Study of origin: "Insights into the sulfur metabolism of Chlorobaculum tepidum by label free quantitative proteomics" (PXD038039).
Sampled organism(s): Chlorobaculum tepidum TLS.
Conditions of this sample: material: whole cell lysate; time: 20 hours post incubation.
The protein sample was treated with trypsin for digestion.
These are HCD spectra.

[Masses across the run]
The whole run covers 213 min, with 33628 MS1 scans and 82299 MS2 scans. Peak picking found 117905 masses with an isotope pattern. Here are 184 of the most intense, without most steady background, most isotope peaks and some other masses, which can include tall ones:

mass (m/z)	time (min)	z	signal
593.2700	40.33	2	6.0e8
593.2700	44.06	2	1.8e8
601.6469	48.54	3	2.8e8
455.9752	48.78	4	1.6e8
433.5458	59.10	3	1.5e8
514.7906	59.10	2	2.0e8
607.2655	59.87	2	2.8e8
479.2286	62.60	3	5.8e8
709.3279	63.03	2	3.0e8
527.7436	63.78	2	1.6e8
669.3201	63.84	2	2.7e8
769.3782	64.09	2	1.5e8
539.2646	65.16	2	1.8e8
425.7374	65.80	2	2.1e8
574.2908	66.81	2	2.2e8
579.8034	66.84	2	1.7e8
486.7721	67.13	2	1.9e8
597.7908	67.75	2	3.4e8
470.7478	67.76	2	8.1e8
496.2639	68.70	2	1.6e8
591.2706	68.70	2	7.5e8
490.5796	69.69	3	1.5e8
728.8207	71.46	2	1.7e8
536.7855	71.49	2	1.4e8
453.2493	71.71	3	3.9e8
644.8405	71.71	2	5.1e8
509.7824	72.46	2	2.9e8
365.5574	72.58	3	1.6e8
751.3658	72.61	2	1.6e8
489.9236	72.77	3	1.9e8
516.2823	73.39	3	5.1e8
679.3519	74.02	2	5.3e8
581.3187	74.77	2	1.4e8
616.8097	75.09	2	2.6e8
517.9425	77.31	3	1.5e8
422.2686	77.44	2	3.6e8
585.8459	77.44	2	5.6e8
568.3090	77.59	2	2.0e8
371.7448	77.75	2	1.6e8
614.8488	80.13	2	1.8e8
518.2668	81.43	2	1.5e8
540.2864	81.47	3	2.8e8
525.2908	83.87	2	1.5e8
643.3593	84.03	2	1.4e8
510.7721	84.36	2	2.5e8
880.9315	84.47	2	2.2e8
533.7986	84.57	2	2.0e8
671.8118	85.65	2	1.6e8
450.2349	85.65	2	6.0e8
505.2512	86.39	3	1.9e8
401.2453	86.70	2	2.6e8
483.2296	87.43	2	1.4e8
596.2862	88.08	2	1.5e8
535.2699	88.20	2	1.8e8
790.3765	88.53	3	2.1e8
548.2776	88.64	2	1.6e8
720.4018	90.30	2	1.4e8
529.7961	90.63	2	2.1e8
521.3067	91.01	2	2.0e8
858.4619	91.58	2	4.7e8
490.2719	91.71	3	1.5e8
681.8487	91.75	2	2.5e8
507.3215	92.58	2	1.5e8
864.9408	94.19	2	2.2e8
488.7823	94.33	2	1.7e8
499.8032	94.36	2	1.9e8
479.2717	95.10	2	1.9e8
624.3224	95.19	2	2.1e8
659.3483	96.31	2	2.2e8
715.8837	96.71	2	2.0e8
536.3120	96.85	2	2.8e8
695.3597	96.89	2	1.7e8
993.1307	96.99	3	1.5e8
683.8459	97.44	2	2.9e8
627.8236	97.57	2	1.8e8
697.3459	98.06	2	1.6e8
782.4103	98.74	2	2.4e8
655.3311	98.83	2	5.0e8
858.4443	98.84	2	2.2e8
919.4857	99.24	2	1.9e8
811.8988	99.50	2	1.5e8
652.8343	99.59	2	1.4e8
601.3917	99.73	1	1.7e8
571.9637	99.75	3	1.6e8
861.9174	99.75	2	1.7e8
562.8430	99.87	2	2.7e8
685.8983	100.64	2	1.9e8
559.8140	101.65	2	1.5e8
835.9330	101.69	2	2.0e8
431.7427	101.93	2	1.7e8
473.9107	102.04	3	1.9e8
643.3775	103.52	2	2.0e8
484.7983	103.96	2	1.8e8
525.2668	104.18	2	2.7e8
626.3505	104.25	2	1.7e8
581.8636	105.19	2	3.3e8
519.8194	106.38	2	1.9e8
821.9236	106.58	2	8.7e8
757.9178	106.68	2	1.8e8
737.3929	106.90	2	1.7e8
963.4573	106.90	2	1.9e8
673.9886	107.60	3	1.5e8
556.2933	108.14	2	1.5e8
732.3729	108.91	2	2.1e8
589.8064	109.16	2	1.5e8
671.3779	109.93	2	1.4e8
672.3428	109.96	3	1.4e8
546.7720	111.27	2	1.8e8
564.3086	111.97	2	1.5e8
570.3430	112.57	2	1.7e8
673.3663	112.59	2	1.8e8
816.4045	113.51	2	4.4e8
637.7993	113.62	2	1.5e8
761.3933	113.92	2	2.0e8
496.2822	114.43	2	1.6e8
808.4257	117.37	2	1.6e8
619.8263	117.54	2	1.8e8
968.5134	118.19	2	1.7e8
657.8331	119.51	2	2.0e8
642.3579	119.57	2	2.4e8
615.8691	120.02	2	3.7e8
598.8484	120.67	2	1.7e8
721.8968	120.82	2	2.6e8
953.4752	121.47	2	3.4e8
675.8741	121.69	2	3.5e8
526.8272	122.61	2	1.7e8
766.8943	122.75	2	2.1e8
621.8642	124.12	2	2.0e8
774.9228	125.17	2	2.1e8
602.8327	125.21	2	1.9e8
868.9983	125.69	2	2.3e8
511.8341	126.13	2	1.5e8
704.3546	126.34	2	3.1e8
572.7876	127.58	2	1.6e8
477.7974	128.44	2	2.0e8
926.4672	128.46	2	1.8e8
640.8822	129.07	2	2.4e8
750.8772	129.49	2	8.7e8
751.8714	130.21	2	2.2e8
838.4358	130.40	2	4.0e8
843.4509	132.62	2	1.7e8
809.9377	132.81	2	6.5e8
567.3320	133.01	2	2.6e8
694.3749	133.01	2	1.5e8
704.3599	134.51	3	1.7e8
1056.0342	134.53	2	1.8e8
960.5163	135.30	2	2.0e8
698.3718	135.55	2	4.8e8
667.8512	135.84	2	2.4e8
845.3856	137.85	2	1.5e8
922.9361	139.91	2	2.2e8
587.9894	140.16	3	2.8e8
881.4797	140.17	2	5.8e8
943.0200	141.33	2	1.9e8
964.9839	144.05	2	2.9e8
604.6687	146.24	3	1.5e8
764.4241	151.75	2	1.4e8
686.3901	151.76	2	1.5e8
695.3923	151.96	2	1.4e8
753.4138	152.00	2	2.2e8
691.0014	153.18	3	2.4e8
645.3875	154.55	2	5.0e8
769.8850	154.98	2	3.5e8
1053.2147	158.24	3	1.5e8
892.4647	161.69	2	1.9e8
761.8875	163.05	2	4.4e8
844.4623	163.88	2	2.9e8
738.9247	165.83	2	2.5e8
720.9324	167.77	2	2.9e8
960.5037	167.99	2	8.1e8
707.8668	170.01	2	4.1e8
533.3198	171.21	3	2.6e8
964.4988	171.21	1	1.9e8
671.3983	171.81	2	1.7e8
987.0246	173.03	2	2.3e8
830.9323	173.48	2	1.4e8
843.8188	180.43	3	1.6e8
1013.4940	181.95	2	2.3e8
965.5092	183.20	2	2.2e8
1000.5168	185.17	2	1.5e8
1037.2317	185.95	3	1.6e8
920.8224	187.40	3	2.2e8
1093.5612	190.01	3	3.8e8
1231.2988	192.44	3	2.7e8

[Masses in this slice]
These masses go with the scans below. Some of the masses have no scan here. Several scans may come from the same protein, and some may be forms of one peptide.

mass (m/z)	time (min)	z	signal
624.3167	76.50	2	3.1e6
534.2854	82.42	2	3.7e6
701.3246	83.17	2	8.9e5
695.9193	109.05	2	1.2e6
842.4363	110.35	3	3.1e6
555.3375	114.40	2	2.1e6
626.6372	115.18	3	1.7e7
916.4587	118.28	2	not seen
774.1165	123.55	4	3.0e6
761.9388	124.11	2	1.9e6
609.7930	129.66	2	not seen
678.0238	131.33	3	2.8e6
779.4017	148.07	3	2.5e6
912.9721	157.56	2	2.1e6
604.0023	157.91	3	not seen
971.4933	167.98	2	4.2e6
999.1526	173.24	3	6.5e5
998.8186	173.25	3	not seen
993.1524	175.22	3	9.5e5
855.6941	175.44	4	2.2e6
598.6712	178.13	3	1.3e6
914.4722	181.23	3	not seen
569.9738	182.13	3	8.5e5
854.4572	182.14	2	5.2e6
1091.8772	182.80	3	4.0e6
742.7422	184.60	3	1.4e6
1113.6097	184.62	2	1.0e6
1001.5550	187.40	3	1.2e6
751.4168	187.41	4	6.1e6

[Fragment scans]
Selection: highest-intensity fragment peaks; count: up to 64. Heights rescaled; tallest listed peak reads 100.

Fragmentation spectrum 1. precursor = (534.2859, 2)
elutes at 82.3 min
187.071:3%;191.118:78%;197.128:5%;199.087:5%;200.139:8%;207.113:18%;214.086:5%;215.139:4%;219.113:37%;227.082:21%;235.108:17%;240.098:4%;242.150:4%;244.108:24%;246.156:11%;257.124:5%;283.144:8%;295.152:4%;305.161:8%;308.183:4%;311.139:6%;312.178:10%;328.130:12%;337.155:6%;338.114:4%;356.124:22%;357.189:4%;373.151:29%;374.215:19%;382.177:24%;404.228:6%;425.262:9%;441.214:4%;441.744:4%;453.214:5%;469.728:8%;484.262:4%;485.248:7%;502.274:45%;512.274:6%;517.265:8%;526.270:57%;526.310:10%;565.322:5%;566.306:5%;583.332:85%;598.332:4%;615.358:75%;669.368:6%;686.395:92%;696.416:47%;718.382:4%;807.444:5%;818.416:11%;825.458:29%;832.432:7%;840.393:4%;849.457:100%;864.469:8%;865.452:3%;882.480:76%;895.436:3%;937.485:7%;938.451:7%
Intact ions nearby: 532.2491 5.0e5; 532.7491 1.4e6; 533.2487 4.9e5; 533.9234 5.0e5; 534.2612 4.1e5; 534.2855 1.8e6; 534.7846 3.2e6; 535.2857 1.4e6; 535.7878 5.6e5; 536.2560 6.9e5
Fragment matches:
849.457  y7+
686.395  y6+
191.118  a2+
615.358  y5+
502.274  y4+
219.113  b2+
382.177  b3+
374.215  y3+
207.113  internal-YA-CO
235.108  internal-YA
246.156  y2+
283.144  internal-FY-CO
485.248  y4-NH3+
832.432  y7-NH3+
311.139  internal-FY
669.368  y6-NH3+
257.124  internal-QQ
453.214  b4+
484.262  y4-H2O+
598.332  y5-NH3+
308.183  y5++
357.189  y3-NH3+
242.150  internal-LQ
Assignment: AFYALQQAR
Confidence in the match: 99%
Source protein: DNA polymerase I (polA, Q8KBW5)

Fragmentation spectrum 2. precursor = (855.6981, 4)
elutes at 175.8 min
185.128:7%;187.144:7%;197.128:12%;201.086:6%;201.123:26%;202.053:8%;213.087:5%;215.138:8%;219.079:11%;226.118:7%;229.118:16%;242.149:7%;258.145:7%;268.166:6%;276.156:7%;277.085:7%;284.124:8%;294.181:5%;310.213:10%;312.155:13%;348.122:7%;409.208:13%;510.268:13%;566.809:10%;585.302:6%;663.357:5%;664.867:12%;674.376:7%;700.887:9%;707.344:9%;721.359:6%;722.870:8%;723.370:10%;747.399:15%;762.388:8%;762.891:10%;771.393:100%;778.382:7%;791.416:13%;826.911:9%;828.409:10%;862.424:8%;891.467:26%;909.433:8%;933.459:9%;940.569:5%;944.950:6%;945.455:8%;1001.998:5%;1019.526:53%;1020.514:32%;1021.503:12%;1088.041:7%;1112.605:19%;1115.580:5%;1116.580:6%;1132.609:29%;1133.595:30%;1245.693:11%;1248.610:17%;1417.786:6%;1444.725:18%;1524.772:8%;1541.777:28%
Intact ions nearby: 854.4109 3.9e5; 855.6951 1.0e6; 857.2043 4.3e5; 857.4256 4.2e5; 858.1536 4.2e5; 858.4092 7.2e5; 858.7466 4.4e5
Fragment matches: no assignments
Assignment: no peptide assigned
Part of the spectrum fits: DIIQNHGLQLLTAIAM(ox)EPPVDLSADSIRDEK (4+), giving b2+ 229.118, y2+ 276.156, b6+ 721.359, y6+ 747.399, b7+ 778.382, y7+ 862.424, b8+ 891.467, y8+ 933.459, b9+ 1019.526, b10+ 1132.609, b11+ 1245.693, y11+ 1248.610, b13+ 1417.786, y13+ 1444.725, y14+ 1541.777

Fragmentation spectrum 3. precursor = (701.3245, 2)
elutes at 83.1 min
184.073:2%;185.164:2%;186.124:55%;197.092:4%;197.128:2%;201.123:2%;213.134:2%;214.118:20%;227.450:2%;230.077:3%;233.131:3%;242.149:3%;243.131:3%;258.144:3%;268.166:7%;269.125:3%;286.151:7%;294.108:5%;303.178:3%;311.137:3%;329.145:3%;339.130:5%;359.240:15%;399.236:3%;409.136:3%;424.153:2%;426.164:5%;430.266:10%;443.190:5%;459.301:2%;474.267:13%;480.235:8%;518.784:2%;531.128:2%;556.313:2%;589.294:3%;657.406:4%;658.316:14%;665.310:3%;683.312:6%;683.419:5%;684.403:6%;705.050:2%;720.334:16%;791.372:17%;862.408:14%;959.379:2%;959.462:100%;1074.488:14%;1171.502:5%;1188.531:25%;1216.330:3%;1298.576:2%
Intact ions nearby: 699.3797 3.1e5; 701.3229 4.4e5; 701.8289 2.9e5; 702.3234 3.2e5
Fragment matches:
959.462  y9+
186.124  a2+
1188.531  y11+
214.118  b2+
791.372  y7+
720.334  y6+
359.240  y3+
862.408  y8+
1074.488  y10+
474.267  y4+
480.235  y9++
443.190  b4+
1171.502  y11-NH3+
426.164  b4-NH3+
197.092  b2-NH3+
311.137  b3-NH3+
329.145  internal-VND
589.294  y5+
230.077  internal-ND
Assignment: NVNDPAAMDDALR
Confidence in the match: 99%
Source protein: Probable molybdenum cofactor guanylyltransferase (mobBA, Q8KCT0)

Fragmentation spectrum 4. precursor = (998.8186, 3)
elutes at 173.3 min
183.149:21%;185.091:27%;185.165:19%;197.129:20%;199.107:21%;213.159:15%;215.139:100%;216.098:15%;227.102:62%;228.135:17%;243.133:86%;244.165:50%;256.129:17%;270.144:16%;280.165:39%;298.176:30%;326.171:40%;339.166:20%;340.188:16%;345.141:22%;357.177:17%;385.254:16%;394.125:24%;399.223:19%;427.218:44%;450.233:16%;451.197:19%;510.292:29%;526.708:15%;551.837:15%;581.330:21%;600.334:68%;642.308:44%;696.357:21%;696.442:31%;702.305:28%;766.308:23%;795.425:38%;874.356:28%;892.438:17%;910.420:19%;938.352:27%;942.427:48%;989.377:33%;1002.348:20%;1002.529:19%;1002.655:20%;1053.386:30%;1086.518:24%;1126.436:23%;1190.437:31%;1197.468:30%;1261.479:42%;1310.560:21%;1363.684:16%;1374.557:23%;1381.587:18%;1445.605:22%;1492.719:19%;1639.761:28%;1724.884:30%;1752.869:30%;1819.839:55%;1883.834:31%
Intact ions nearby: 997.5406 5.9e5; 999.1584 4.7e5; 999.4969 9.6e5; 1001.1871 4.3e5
Fragment matches:
215.139  a2+
243.133  b2+
1819.839  y17-CH4SO+
942.427  y17++
427.218  internal-PSLE
1261.479  y11+
326.171  internal-PEV
280.165  internal-LPS-H2O
989.377  y9-CH4SO+
1190.437  y10+
1883.834  y17+
1053.386  y9+
298.176  internal-LPS
510.292  internal-PEVLA
702.305  y6-CH4SO+
874.356  y8-CH4SO+
938.352  y8+
1126.436  y10-CH4SO+
766.308  y6+
1374.557  y12+
1445.605  y13+
345.141  internal-ESGA
1310.560  y12-CH4SO+
451.197  y3+
340.188  internal-IPE
216.098  internal-SGA
Assignment: EILPSLESGAIPEVLALAHDGDAEDM(ox)ER with an M+1 precursor
Confidence in the match: 90%
Source protein: Probable molybdenum cofactor guanylyltransferase (mobBA, Q8KCT0)

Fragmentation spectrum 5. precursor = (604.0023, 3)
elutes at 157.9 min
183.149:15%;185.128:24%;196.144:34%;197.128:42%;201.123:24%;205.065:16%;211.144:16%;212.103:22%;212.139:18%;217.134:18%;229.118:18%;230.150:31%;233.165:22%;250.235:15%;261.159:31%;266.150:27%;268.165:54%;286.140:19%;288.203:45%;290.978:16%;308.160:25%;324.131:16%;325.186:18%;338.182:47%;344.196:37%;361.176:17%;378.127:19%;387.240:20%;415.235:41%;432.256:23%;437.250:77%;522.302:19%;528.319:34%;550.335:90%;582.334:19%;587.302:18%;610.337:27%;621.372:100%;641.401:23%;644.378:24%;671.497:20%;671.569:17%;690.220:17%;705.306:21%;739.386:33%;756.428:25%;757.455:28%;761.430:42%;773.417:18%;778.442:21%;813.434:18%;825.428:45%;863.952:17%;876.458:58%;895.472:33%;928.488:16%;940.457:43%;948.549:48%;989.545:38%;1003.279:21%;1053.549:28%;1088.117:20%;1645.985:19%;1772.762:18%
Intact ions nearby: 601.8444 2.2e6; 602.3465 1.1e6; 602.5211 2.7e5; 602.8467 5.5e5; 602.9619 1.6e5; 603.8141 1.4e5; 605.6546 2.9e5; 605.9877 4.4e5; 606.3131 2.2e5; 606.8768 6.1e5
Fragment matches:
621.372  y5+
550.335  y4+
437.250  y3+
876.458  y8-CH4SO+
268.165  internal-PGL
338.182  y2+
825.428  y7+
940.457  y8+
761.430  y7-CH4SO+
415.235  internal-PGLF
989.545  y9-CH4SO+
528.319  internal-PGLFL
230.150  b2+
757.455  b7+
1053.549  y9+
644.378  b6+
641.401  internal-PGLFLL
286.140  internal-LDG
212.139  b2-H2O+
Assignment: TKPGLFLLDGM(ox)ALVYR
Confidence in the match: 99%
Source protein: DNA polymerase I (polA, Q8KBW5)

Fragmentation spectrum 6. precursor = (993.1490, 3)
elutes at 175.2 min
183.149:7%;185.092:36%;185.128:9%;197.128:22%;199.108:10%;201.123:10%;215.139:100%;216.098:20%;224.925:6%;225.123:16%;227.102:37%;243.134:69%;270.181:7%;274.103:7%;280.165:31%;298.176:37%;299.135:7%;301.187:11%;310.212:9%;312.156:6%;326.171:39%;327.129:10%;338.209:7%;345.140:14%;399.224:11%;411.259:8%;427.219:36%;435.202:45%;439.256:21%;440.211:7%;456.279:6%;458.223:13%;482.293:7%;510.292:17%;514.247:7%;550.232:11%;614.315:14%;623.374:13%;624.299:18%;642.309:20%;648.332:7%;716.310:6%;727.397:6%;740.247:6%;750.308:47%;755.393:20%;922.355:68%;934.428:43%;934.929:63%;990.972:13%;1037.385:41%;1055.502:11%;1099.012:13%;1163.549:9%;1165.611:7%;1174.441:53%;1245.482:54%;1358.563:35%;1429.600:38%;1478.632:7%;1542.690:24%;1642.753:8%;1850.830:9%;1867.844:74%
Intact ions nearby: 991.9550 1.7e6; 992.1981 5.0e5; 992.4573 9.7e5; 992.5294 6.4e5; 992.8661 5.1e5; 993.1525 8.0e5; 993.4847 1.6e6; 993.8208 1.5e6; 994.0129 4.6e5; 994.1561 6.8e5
Fragment matches:
215.139  a2+
1867.844  y17+
243.134  b2+
922.355  y8+
934.929  y17++ 13C
1245.482  y11+
1174.441  y10+
750.308  y6+
435.202  y3+
934.428  y17++
1037.385  y9+
326.171  internal-PEV
1429.600  y13+
227.102  internal-PE
298.176  internal-LPS
185.092  internal-PS
427.219  internal-PSLE
1358.563  y12+
280.165  internal-LPS-H2O
1542.690  y14+
439.256  internal-IPEV
216.098  internal-SGA
510.292  internal-PEVLA
225.123  b2-H2O+
345.140  internal-ESGA
623.374  internal-PEVLAL
990.972  y18++
550.232  y4+
199.108  internal-PE-CO
201.123  internal-SL
185.128  internal-AI
1850.830  y17-NH3+
411.259  internal-ILPS
338.209  b3-H2O+
514.247  internal-PSLES
274.103  internal-ESG
Assignment: EILPSLESGAIPEVLALAHDGDAEDMER
Confidence in the match: 90%
Source protein: Probable molybdenum cofactor guanylyltransferase (mobBA, Q8KCT0)

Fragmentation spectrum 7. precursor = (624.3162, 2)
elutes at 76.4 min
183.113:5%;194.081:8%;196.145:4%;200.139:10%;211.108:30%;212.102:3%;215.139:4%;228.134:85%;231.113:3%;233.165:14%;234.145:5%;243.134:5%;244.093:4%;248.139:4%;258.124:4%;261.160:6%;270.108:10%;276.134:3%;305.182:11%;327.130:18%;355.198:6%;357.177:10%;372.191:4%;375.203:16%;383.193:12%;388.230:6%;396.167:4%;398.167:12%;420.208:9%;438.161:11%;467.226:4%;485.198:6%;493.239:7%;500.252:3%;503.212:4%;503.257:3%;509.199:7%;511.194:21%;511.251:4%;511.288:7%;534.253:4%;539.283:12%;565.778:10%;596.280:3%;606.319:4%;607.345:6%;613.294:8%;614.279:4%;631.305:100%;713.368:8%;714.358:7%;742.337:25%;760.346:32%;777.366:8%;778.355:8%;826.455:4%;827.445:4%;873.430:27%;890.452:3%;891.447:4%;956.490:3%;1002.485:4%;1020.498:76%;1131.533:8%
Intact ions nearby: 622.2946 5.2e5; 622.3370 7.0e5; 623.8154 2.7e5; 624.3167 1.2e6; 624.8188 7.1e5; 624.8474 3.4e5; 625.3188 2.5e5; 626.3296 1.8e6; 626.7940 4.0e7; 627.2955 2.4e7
Fragment matches:
631.305  y6+
228.134  b2+
1020.498  y9+
760.346  y7+
211.108  b2-NH3+
873.430  y8+
742.337  y7-H2O+
327.130  internal-PND
375.203  b3+
233.165  internal-FI-CO
398.167  internal-PNDA
305.182  y3+
565.778  y10-H2O++
200.139  a2+
420.208  y4+
613.294  y6-H2O+
1131.533  y10-NH3+
261.160  internal-FI
485.198  internal-PNDAS
234.145  y2+
243.134  internal-IE
1002.485  y9-H2O+
614.279  y6-NH3+
534.253  y5+
215.139  internal-IE-CO
248.139  internal-QF-CO
212.102  internal-PN
276.134  internal-QF
Assignment: VQFIEPNDASK
Confidence in the match: 99%
Source protein: Probable molybdenum cofactor guanylyltransferase (mobBA, Q8KCT0)

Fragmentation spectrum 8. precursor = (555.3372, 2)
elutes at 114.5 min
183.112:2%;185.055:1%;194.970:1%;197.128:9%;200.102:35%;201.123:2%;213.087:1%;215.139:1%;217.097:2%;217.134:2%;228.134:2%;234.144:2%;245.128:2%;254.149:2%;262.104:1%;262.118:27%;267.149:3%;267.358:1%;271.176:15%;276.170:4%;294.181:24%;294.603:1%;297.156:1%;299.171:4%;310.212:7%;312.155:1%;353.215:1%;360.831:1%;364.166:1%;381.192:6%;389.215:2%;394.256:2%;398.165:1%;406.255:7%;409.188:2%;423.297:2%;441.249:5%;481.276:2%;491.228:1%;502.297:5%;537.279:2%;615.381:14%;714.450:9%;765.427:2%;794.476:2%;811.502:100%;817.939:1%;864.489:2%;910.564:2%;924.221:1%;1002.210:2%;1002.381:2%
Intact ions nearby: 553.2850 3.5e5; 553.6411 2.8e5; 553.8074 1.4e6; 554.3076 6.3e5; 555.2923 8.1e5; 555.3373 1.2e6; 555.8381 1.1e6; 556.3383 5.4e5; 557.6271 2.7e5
Fragment matches:
811.502  y7+
200.102  b3+
271.176  a4+
615.381  y5+
197.128  internal-VP
714.450  y6+
406.255  y7++
310.212  internal-PVL
502.297  y4+
299.171  b4+
228.134  internal-GAV
794.476  y7-NH3+
910.564  y8+
389.215  y3+
423.297  internal-PVLI
Assignment: AGAVPVLIVDR
Confidence in the match: 99%
Source protein: Probable molybdenum cofactor guanylyltransferase (mobBA, Q8KCT0)

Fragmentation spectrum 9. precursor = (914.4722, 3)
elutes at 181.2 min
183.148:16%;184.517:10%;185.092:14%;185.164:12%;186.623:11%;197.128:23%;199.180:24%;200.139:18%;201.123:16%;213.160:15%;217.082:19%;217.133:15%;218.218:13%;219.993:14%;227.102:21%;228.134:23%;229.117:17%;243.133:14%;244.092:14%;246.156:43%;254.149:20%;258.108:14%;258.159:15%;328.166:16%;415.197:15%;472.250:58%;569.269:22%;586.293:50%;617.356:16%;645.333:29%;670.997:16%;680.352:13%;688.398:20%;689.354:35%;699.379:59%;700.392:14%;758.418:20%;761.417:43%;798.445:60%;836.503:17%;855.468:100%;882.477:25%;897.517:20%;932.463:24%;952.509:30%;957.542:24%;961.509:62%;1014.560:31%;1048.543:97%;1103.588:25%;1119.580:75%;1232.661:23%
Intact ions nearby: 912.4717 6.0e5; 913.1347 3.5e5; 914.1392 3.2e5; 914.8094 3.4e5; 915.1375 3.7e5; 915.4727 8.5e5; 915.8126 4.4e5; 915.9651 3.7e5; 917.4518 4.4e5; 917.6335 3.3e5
Fragment matches:
1048.543  y9+
1119.580  y10+
961.509  y8+
798.445  y7+
699.379  y6+
472.250  y4+
586.293  y5+
246.156  y2+
761.417  b7+
689.354  b13++
1014.560  b10+
957.542  b9+
197.128  internal-PV
1232.661  y11+
228.134  internal-LN
569.269  y5-NH3+
227.102  internal-PE
254.149  internal-PVG
217.082  internal-DT
200.139  internal-LN-CO
229.117  internal-VE
201.123  internal-VE-CO
213.160  internal-VL
243.133  internal-EL
680.352  b13-H2O++
185.164  internal-VL-CO
Assignment: KYGVELAPVGFDTMLASYVLNPEAR with an M+1 precursor
Confidence in the match: 99%
Source protein: DNA polymerase I (polA, Q8KBW5)

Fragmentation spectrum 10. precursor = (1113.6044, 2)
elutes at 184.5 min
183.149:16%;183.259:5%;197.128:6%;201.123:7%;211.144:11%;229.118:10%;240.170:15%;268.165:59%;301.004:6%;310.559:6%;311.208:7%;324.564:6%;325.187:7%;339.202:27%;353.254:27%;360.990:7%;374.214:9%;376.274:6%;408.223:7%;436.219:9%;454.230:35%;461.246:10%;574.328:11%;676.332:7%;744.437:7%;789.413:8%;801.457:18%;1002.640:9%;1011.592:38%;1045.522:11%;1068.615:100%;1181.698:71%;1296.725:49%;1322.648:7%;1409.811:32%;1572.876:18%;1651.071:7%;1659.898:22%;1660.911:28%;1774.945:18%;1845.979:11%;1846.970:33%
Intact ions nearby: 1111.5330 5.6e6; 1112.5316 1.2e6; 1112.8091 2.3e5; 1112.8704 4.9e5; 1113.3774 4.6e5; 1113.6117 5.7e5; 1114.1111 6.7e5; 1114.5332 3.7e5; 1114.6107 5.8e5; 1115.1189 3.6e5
Fragment matches:
1068.615  y11+
1181.698  y12+
268.165  b3+
1296.725  y13+
1011.592  y10+
454.230  internal-PGIAD
1409.811  y14+
1660.911  y16+ 13C
339.202  internal-PGIA
1659.898  y16+
1572.876  y15+
1774.945  y17+
801.457  y8+
183.149  a2+
240.170  a3+
1845.979  y18+
574.328  y5+
211.144  b2+
1045.522  b10+
461.246  y4+
229.118  internal-LD
374.214  y3+
325.187  internal-GPLG
201.123  internal-LS
744.437  y7+
Assignment: LPGIADSYLDLGPLGGLLSAQR
Confidence in the match: 90%
Source protein: Probable molybdenum cofactor guanylyltransferase (mobBA, Q8KCT0)

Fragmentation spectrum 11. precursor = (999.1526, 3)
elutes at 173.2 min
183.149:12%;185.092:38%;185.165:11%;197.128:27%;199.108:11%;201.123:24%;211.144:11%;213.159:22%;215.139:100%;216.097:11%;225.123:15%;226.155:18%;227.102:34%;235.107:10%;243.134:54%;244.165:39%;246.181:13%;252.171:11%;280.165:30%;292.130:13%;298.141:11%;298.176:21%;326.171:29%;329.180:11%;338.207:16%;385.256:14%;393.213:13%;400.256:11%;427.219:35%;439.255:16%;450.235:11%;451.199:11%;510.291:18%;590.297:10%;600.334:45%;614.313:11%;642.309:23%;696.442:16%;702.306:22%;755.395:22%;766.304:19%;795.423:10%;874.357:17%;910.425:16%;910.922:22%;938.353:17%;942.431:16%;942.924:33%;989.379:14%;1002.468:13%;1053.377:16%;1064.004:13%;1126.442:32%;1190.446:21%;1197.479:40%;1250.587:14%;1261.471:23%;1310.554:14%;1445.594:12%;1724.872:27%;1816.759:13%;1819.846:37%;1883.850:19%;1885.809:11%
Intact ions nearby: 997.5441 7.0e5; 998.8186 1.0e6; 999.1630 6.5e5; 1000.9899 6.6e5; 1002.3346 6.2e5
Fragment matches:
215.139  a2+
243.134  b2+
1197.479  y11-CH4SO+
1819.846  y17-CH4SO+
427.219  internal-PSLE
942.924  y17++ 13C
1126.442  y10-CH4SO+
280.165  internal-LPS-H2O
326.171  internal-PEV
1261.471  y11+
910.922  y17-CH4SO++ 13C
702.306  y6-CH4SO+
1190.446  y10+
298.176  internal-LPS
1883.850  y17+
766.304  y6+
510.291  internal-PEVLA
938.353  y8+
874.357  y8-CH4SO+
338.207  b3-H2O+
439.255  internal-IPEV
1053.377  y9+
942.431  y17++
910.425  y17-CH4SO++
225.123  b2-H2O+
989.379  y9-CH4SO+
1310.554  y12-CH4SO+
1445.594  y13+
451.199  y3+
216.097  internal-SGA
329.180  internal-SGAI
Assignment: EILPSLESGAIPEVLALAHDGDAEDM(ox)ER with an M+2 precursor
Confidence in the match: 90%
Source protein: Probable molybdenum cofactor guanylyltransferase (mobBA, Q8KCT0)

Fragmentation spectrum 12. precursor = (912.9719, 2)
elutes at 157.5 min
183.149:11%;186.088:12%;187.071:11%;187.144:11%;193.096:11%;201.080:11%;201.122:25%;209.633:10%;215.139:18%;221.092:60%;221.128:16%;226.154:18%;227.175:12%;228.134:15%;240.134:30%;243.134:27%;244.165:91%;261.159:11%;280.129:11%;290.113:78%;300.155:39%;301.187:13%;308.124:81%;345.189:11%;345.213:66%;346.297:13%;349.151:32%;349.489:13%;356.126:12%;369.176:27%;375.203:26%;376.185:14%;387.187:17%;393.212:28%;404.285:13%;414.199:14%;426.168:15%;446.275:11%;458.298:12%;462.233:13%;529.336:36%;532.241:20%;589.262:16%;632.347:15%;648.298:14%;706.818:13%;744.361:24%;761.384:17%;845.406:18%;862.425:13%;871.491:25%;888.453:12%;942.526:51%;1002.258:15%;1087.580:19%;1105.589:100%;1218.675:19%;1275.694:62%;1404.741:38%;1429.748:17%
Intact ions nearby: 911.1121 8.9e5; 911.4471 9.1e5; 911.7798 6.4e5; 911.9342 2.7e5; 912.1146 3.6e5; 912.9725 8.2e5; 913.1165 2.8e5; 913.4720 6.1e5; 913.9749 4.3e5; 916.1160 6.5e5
Fragment matches:
1105.589  y10+
244.165  y2+
308.124  b3+
290.113  b3-H2O+
345.213  y3+
1275.694  y12+
221.092  b2+
942.526  y9+
300.155  internal-LEG
1404.741  y13+
529.336  y5+
349.151  internal-YAN
243.134  internal-LE
201.122  internal-SL
871.491  y8+
532.241  b5-H2O+
1087.580  y10-H2O+
1218.675  y11+
226.154  y2-H2O+
215.139  internal-LT
387.187  internal-GSLE
589.262  b6-H2O+
228.134  internal-NI
414.199  internal-ANID
462.233  internal-IYAN
458.298  y4+
186.088  internal-AN
193.096  a2+
187.071  internal-EG
187.144  internal-LT-CO
280.129  a3+
Assignment: YGSLEGIYANIDALTPK
Confidence in the match: 99%
Source protein: DNA polymerase I (polA, Q8KBW5)

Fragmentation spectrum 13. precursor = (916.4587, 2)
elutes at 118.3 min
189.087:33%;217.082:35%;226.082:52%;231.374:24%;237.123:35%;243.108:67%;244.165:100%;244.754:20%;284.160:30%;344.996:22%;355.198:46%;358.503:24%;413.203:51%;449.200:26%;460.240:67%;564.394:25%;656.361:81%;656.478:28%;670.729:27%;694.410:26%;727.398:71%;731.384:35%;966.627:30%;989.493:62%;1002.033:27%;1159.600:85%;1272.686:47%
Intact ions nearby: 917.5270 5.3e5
Fragment matches:
244.165  y2+
1159.600  y11+
656.361  y6+
727.398  y7+
460.240  y4+
243.108  internal-NQ
989.493  y9+
413.203  y8-NH3++
1272.686  y12+
355.198  y3-H2O+
217.082  internal-SE
189.087  b2+
284.160  internal-PVS
Assignment: TSENQIGLFDAPVSEPK
Confidence in the match: 99%
Source protein: DNA polymerase I (polA, Q8KBW5)

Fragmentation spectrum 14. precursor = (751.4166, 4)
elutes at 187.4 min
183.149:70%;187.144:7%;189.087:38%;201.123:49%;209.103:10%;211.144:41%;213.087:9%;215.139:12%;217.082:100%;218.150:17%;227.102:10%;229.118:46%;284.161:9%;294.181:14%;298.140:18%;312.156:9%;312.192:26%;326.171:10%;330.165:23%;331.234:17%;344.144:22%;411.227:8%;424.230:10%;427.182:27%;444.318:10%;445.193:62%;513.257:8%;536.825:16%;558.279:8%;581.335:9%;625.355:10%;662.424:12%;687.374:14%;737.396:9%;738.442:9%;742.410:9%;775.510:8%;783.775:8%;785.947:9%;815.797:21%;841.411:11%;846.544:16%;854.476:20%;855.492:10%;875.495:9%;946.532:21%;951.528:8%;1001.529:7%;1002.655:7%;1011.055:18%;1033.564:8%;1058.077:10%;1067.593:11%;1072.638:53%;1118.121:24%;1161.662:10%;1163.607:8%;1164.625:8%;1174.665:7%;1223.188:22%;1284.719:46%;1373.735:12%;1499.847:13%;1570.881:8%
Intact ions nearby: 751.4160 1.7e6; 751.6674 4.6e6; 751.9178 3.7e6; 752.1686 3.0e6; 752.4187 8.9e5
Fragment matches:
217.082  b2+
183.149  internal-LP-CO
445.193  b4+
1072.638  y10+
201.123  y2-NH3+
229.118  internal-DL
1284.719  y12+
211.144  internal-LP
189.087  a2+
427.182  b4-H2O+
312.192  internal-PLT
1118.121  y21++
330.165  b3+
344.144  internal-DLD
1223.188  y23++
815.797  y23+++
946.532  y18++
854.476  y16++
298.140  internal-PEA
1011.055  y19++
218.150  y2+
331.234  y3+
536.825  y10++
846.544  y8+
294.181  internal-PLT-H2O
1499.847  y14+
215.139  internal-LT
662.424  y6+
1067.593  y20++
326.171  internal-DLP
444.318  y4+
424.230  internal-HASK
209.103  internal-HA
227.102  internal-PE
625.355  internal-PLTLEA
312.156  b3-H2O+
213.087  internal-PD
785.947  y15++
775.510  y7+
1570.881  y15+
558.279  b5+
1164.625  b11-H2O+
411.227  internal-PEAL
187.144  internal-LT-CO
1174.665  y22++
Assignment: TDLDLPLTLEALHASKPDPEALFALLAK
Confidence in the match: 99%
Source protein: DNA polymerase I (polA, Q8KBW5)

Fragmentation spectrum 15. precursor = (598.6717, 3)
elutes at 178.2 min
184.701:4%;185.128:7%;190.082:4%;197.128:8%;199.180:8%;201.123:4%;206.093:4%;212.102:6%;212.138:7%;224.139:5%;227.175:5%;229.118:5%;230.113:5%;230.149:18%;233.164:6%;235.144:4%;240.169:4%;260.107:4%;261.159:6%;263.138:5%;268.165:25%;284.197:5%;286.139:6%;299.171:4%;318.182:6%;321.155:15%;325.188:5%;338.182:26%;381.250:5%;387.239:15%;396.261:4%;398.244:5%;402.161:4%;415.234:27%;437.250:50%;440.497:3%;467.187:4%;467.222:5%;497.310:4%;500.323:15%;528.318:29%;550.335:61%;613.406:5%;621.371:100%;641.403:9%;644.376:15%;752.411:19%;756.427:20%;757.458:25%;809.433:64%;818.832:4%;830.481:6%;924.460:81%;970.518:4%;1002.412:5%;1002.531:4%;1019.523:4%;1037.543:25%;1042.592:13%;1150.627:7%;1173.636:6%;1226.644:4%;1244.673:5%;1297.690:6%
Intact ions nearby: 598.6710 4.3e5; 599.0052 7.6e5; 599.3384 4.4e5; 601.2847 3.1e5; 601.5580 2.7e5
Against scan 5, this peptide measures about 15.99 Da lighter. Shared peaks include that scan's b2+, b6+, b7+, y2+, y3+, y4+ and y5+. Shifted by that mass: that scan's y7+ to 809.433, y8+ to 924.460, y9+ to 1037.543.
Fragment matches:
621.371  y5+
924.460  y8+
809.433  y7+
550.335  y4+
437.250  y3+
528.318  internal-PGLFL
415.234  internal-PGLF
338.182  y2+
1037.543  y9+
268.165  internal-PGL
757.458  b7+
752.411  y6+
230.149  b2+
644.376  b6+
321.155  y2-NH3+
1042.592  b10+
641.403  internal-PGLFLL
199.180  internal-LL-CO
212.138  b2-H2O+
185.128  internal-AL
1150.627  y10+
1173.636  b11+
261.159  internal-LF
233.164  internal-LF-CO
286.139  internal-LDG
318.182  internal-GLF
1297.690  y11+
229.118  internal-LD
1244.673  b12+
227.175  internal-LL
263.138  internal-VY
284.197  internal-ALV
201.123  internal-LD-CO
396.261  internal-KPGL
497.310  b5+
260.107  internal-GMA
235.144  internal-VY-CO
Assignment: TKPGLFLLDGMALVYR
Confidence in the match: 99%
Source protein: DNA polymerase I (polA, Q8KBW5)

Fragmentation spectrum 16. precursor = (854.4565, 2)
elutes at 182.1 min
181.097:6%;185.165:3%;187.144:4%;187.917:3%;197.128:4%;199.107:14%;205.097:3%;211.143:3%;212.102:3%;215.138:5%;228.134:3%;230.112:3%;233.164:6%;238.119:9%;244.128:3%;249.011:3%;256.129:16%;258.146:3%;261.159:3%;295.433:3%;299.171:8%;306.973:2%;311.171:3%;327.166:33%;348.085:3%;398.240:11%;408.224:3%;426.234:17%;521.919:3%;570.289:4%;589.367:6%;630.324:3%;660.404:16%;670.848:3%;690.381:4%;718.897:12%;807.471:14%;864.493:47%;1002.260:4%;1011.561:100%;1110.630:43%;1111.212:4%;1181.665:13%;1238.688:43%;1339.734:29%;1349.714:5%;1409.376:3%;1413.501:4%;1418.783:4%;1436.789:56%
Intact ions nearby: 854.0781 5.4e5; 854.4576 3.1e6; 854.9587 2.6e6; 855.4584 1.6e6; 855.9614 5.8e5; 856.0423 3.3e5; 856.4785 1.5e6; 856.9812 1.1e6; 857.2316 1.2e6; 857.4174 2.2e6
Fragment matches:
1011.561  y9+
1436.789  y14+
864.493  y8+
1238.688  y12+
1110.630  y10+
327.166  internal-PTGA
1339.734  y13+
426.234  internal-PTGAV
256.129  internal-PTG
660.404  y6+
807.471  y7+
199.107  internal-PT
1181.665  y11+
718.897  y14++
238.119  internal-PTG-H2O
589.367  y5+
181.097  internal-PT-H2O
1418.783  y14-H2O+
197.128  internal-VP
230.112  internal-TGA
205.097  internal-FG
228.134  internal-GAV
212.102  internal-TGA-H2O
244.128  a3+
Assignment: DGVPTGAVFGFATSLLR
Confidence in the match: 99%
Source protein: DNA polymerase I (polA, Q8KBW5)

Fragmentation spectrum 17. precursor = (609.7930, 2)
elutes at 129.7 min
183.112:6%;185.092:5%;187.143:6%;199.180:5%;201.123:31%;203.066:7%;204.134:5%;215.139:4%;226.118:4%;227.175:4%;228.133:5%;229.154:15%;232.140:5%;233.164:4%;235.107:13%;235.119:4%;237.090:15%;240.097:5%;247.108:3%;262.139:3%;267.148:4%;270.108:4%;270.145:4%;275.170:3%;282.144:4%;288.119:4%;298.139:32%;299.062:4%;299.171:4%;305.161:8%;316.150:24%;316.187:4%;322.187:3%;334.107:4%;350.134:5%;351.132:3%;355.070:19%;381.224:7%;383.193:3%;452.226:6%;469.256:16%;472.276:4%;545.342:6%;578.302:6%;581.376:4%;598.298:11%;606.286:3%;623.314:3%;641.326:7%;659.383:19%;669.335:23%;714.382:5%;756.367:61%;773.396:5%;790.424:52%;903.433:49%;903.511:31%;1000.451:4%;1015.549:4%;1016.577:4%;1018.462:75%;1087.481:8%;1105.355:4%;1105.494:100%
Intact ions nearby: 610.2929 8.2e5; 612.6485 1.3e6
Fragment matches:
1105.494  y9+
1018.462  y8+
756.367  y6+
903.433  y7+
298.139  b3-H2O+
201.123  b2+
316.150  b3+
669.335  y5+
469.256  y3+
235.107  internal-FS
598.298  y4+
1087.481  y9-H2O+
305.161  y2-NH3+
203.066  internal-SD
183.112  b2-H2O+
452.226  y7++
350.134  internal-SDF
1000.451  y8-H2O+
288.119  internal-SAE
270.108  internal-SAE-H2O
322.187  y2+
Assignment: ISDFSAEFFR
Confidence in the match: 99%
Source protein: Probable molybdenum cofactor guanylyltransferase (mobBA, Q8KCT0)

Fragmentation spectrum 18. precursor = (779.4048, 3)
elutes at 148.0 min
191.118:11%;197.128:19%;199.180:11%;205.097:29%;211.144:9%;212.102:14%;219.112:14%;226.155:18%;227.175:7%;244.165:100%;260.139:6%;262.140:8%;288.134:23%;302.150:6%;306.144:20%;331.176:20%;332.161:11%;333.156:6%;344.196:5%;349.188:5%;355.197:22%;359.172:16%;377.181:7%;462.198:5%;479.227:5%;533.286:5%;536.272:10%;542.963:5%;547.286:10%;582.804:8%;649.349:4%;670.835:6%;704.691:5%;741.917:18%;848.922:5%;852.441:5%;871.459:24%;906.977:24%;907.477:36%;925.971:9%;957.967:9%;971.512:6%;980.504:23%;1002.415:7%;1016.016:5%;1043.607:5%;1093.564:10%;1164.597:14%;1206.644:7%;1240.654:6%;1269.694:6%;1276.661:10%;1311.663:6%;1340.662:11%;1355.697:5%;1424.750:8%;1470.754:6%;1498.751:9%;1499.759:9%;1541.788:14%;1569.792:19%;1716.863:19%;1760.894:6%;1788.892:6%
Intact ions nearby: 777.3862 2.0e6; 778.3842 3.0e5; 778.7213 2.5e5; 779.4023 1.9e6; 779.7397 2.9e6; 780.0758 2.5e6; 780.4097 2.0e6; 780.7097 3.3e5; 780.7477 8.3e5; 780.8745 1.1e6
Fragment matches:
244.165  y2+
907.477  y17++ 13C
205.097  b2+
906.977  y17++
871.459  y16++
980.504  y18++
288.134  b3-H2O+
355.197  y3-H2O+
306.144  b3+
226.155  y2-H2O+
741.917  y13++
359.172  b4-H2O+
219.112  internal-AF
199.180  internal-LL-CO
191.118  internal-AF-CO
536.272  y4+
211.144  internal-PL
227.175  internal-LL
377.181  b4+
1269.694  y11+
971.512  y18-H2O++
1043.607  y9+
349.188  a4+
1016.016  y19++
649.349  y5+
Assignment: FGTAFAGSDGRPEPLLAIYEPK
Confidence in the match: 99%
Source protein: Probable molybdenum cofactor guanylyltransferase (mobBA, Q8KCT0)

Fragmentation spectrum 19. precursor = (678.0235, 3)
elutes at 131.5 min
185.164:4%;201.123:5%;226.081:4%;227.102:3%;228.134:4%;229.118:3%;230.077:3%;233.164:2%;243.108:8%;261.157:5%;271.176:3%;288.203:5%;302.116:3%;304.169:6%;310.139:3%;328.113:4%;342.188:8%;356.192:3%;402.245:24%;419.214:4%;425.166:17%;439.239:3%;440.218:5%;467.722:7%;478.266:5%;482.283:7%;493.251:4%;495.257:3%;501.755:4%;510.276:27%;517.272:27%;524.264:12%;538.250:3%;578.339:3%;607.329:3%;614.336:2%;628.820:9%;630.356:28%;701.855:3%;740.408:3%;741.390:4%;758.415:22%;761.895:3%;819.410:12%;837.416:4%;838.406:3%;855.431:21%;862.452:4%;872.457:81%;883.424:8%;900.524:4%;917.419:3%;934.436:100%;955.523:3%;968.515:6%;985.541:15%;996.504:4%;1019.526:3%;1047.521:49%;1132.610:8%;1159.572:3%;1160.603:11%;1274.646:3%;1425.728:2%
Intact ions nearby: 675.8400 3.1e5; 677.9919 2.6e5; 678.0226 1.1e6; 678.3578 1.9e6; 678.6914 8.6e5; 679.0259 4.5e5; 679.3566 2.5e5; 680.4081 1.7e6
Fragment matches:
934.436  b9+
872.457  y7+
1047.521  b10+
630.356  y5+
510.276  b5+
517.272  y4+
402.245  y3+
758.415  y6+
855.431  y7-NH3+
425.166  internal-PPDD
985.541  y8+
524.264  b10++
819.410  b8+
1160.603  b11+
628.820  b12-H2O++
342.188  b3+
1132.610  a11+
243.108  internal-NQ
482.283  a5+
467.722  b9++
968.515  y8-NH3+
304.169  b6++
288.203  y2+
201.123  internal-DL-CO
741.390  y6-NH3+
328.113  internal-PDD
493.251  b5-NH3+
228.134  internal-IN
230.077  internal-DN
761.895  y13++
356.192  internal-INQ
1274.646  b12+
740.408  y6-H2O+
310.139  internal-PPD
1019.526  a10+
271.176  y2-NH3+
607.329  b6+
229.118  internal-DL
701.855  b13++
439.239  b4+
538.250  internal-PPDDL
1425.728  y12+
Assignment: ANRPAPPDDLINQLDNIR
Confidence in the match: 99%
Source protein: DNA polymerase I (polA, Q8KBW5)

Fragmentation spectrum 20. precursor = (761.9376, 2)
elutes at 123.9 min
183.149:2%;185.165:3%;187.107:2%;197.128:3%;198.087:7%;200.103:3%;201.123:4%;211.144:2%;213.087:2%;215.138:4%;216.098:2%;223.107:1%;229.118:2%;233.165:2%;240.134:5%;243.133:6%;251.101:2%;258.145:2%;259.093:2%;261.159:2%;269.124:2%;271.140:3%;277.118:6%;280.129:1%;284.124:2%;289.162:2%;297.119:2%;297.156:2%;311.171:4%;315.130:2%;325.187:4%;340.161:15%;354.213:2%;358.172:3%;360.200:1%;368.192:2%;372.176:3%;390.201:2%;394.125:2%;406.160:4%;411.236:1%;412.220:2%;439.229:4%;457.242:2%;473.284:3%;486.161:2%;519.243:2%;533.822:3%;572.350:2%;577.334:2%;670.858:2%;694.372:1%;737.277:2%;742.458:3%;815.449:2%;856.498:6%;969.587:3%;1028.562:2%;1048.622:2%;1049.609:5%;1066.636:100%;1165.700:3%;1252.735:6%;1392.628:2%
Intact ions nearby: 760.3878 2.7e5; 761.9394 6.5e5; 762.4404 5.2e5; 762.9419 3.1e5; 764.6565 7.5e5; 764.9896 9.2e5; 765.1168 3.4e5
Fragment matches:
1066.636  y11+
340.161  b4-H2O+
198.087  internal-QS-H2O
1252.735  y13+
856.498  y9+
1049.609  y11-NH3+
325.187  internal-PLN
439.229  b5-H2O+
358.172  b4+
1165.700  y12+
742.458  y8+
473.284  y5+
200.103  internal-AQ
533.822  y11++
969.587  y10+
197.128  internal-VP
271.140  b3+
187.107  internal-SV
211.144  internal-PL
183.149  internal-PL-CO
289.162  y3+
572.350  y6+
216.098  internal-QS
412.220  internal-QSVP
457.242  b5+
360.200  y4+
Assignment: AAQSVPLNGLVLAGGR
Confidence in the match: 99%
Source protein: Probable molybdenum cofactor guanylyltransferase (mobBA, Q8KCT0)

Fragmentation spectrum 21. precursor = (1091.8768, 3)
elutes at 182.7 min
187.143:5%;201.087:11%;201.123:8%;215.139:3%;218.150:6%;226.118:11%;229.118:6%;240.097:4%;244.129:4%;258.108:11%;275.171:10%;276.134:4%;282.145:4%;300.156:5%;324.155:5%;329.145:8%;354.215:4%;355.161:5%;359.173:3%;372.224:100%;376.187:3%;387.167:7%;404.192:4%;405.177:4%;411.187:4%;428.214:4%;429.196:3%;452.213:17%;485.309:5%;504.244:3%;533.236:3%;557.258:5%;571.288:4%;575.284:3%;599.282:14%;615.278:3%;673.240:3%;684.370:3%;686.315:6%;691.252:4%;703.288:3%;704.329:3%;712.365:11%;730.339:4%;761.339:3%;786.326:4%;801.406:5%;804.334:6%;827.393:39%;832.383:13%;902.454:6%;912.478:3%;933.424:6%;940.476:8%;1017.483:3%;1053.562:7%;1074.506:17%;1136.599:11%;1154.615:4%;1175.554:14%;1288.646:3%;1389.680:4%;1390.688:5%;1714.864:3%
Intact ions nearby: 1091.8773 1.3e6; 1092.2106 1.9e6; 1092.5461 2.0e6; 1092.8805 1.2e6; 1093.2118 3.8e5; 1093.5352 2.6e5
Fragment matches:
372.224  y4+
1074.506  y11+
452.213  internal-PPEQ
599.282  internal-PPEQF
1175.554  y12+
832.383  b8+
712.365  internal-PPEQFI
201.087  internal-AE
226.118  internal-GAP
258.108  internal-EQ
275.171  y3+
329.145  internal-AEQ
201.123  a2+
387.167  internal-EQF-H2O
218.150  y2+
902.454  y9+
229.118  b2+
686.315  b6-H2O+
324.155  internal-PPE
187.143  internal-LT-CO
557.258  b5+
485.309  y5+
300.156  b3+
1390.688  y14+ 13C
355.161  internal-PEQ
801.406  y8+
428.214  internal-VAEQ
240.097  internal-EQ-H2O
282.145  b3-H2O+
354.215  y4-H2O+
1389.680  y14+
730.339  internal-PEQFID
411.187  b4-H2O+
405.177  internal-EQF
276.134  internal-QF
404.192  internal-QFGA
215.139  internal-LT
376.187  internal-FID
704.329  b6+
1017.483  y10+
1288.646  y13+
761.339  b7+
504.244  internal-QFID
429.196  b4+
Assignment: EVAEQFGAPPEQFIDLLTLTGDTSDNIPGAK
Confidence in the match: 99%
Source protein: DNA polymerase I (polA, Q8KBW5)

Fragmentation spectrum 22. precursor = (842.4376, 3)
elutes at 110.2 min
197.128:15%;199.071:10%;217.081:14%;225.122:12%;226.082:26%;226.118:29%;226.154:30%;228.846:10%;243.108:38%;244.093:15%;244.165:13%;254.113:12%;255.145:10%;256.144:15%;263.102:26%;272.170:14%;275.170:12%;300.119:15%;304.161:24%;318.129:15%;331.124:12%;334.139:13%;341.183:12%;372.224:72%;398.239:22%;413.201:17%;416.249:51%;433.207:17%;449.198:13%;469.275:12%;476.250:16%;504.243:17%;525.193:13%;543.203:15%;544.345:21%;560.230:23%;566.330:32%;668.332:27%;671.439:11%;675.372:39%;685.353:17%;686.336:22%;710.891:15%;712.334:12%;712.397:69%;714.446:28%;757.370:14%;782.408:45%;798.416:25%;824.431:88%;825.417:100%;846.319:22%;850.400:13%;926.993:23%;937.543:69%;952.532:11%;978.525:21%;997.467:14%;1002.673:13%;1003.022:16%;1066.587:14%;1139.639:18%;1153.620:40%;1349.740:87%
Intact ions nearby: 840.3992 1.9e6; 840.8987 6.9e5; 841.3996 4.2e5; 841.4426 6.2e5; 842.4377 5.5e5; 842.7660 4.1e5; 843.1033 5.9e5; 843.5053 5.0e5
Relative to scan 13, the neutral mass is about 693.39 Da heavier. Moved by the same mass: that scan's y2+ to 937.543 (y9+ here), y4+ to 1153.620 (y11+ here), y6+ to 1349.740 (y13+ here).
Fragment matches:
1349.740  y13+
372.224  y3+
937.543  y9+
712.397  y7+
1153.620  y11+
675.372  y13++
566.330  internal-PKPAAT
926.993  y18++
560.230  b5+
413.201  internal-PVSE
433.207  internal-GLFD
318.129  b3+
543.203  b5-NH3+
300.119  b3-H2O+
710.891  y14++
1066.587  y10+
334.139  internal-FDA
331.124  internal-SEN
469.275  y9++
275.170  y2+
341.183  internal-PAAT
Assignment: TSENQIGLFDAPVSEPKPAATPQK
Confidence in the match: 90%
Source protein: DNA polymerase I (polA, Q8KBW5)

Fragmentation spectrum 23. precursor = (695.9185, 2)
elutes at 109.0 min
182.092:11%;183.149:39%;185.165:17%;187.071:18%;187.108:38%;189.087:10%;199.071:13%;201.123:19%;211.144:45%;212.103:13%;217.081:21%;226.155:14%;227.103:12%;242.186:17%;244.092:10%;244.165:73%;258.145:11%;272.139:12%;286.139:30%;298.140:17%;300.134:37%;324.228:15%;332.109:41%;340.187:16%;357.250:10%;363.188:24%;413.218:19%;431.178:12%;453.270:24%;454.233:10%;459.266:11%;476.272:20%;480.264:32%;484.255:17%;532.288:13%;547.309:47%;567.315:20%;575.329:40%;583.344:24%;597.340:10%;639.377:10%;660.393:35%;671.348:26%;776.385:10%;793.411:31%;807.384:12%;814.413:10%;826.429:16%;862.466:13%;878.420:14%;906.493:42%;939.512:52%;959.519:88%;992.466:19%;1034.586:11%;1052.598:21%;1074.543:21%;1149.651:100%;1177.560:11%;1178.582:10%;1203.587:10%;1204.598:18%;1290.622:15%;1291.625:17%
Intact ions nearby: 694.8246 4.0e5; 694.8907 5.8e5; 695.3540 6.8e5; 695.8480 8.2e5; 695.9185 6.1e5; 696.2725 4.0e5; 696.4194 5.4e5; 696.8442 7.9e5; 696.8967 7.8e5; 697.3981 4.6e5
Fragment matches:
1149.651  y10+
244.165  y2+
939.512  y8+
575.329  y10++
453.270  internal-PLLE
583.344  y5+
1052.598  y9+
567.315  internal-PLLEN
242.186  b2+
340.187  internal-PEI
826.429  y7+
324.228  internal-PLL
226.155  y2-H2O+
1034.586  b9+
639.377  y11++
357.250  y3+
Assignment: LKPLLENPEIPK
Confidence in the match: 99%
Source protein: DNA polymerase I (polA, Q8KBW5)

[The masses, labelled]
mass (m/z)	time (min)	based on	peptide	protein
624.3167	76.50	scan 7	VQFIEPNDASK	mobBA
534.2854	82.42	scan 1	AFYALQQAR	polA
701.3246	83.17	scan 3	NVNDPAAMDDALR	mobBA
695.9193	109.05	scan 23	LKPLLENPEIPK	polA
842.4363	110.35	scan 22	TSENQIGLFDAPVSEPKPAATPQK	polA
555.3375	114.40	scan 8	AGAVPVLIVDR	mobBA
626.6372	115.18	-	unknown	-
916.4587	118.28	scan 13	TSENQIGLFDAPVSEPK	polA
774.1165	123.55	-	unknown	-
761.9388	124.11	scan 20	AAQSVPLNGLVLAGGR	mobBA
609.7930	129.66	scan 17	ISDFSAEFFR	mobBA
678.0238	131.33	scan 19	ANRPAPPDDLINQLDNIR	polA
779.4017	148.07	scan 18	FGTAFAGSDGRPEPLLAIYEPK	mobBA
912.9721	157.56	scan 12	YGSLEGIYANIDALTPK	polA
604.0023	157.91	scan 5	TKPGLFLLDGM(ox)ALVYR	polA
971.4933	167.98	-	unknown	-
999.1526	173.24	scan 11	EILPSLESGAIPEVLALAHDGDAEDM(ox)ER with an M+2 precursor	mobBA
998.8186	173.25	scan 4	EILPSLESGAIPEVLALAHDGDAEDM(ox)ER with an M+1 precursor	mobBA
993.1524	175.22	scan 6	EILPSLESGAIPEVLALAHDGDAEDMER	mobBA
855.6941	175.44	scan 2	unknown	-
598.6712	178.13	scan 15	TKPGLFLLDGMALVYR	polA
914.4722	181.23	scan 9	KYGVELAPVGFDTMLASYVLNPEAR with an M+1 precursor	polA
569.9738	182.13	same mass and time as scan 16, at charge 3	DGVPTGAVFGFATSLLR	polA
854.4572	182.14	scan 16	DGVPTGAVFGFATSLLR	polA
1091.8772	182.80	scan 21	EVAEQFGAPPEQFIDLLTLTGDTSDNIPGAK	polA
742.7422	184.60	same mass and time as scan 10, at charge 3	LPGIADSYLDLGPLGGLLSAQR	mobBA
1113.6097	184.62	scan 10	LPGIADSYLDLGPLGGLLSAQR	mobBA
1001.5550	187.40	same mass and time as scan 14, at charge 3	TDLDLPLTLEALHASKPDPEALFALLAK	polA
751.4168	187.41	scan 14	TDLDLPLTLEALHASKPDPEALFALLAK	polA

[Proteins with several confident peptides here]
- Scans 1, 5, 9, 12, 13, 14, 15, 16, 19, 21, 22 and 23: 11 peptides of DNA polymerase I (polA, Q8KBW5). These scans cover residues 2-25, 33-57, 62-78, 109-126, 197-227, 241-257, 280-307, 426-437 and 451-475 of its 950 residues.
- Scans 3, 4, 6, 7, 8, 10, 11, 17, 18 and 20: 8 peptides of Probable molybdenum cofactor guanylyltransferase (mobBA, Q8KCT0). These scans cover residues 67-77, 123-150, 164-173, 175-190, 240-261, 295-316, 341-351 and 354-366 of its 373 residues.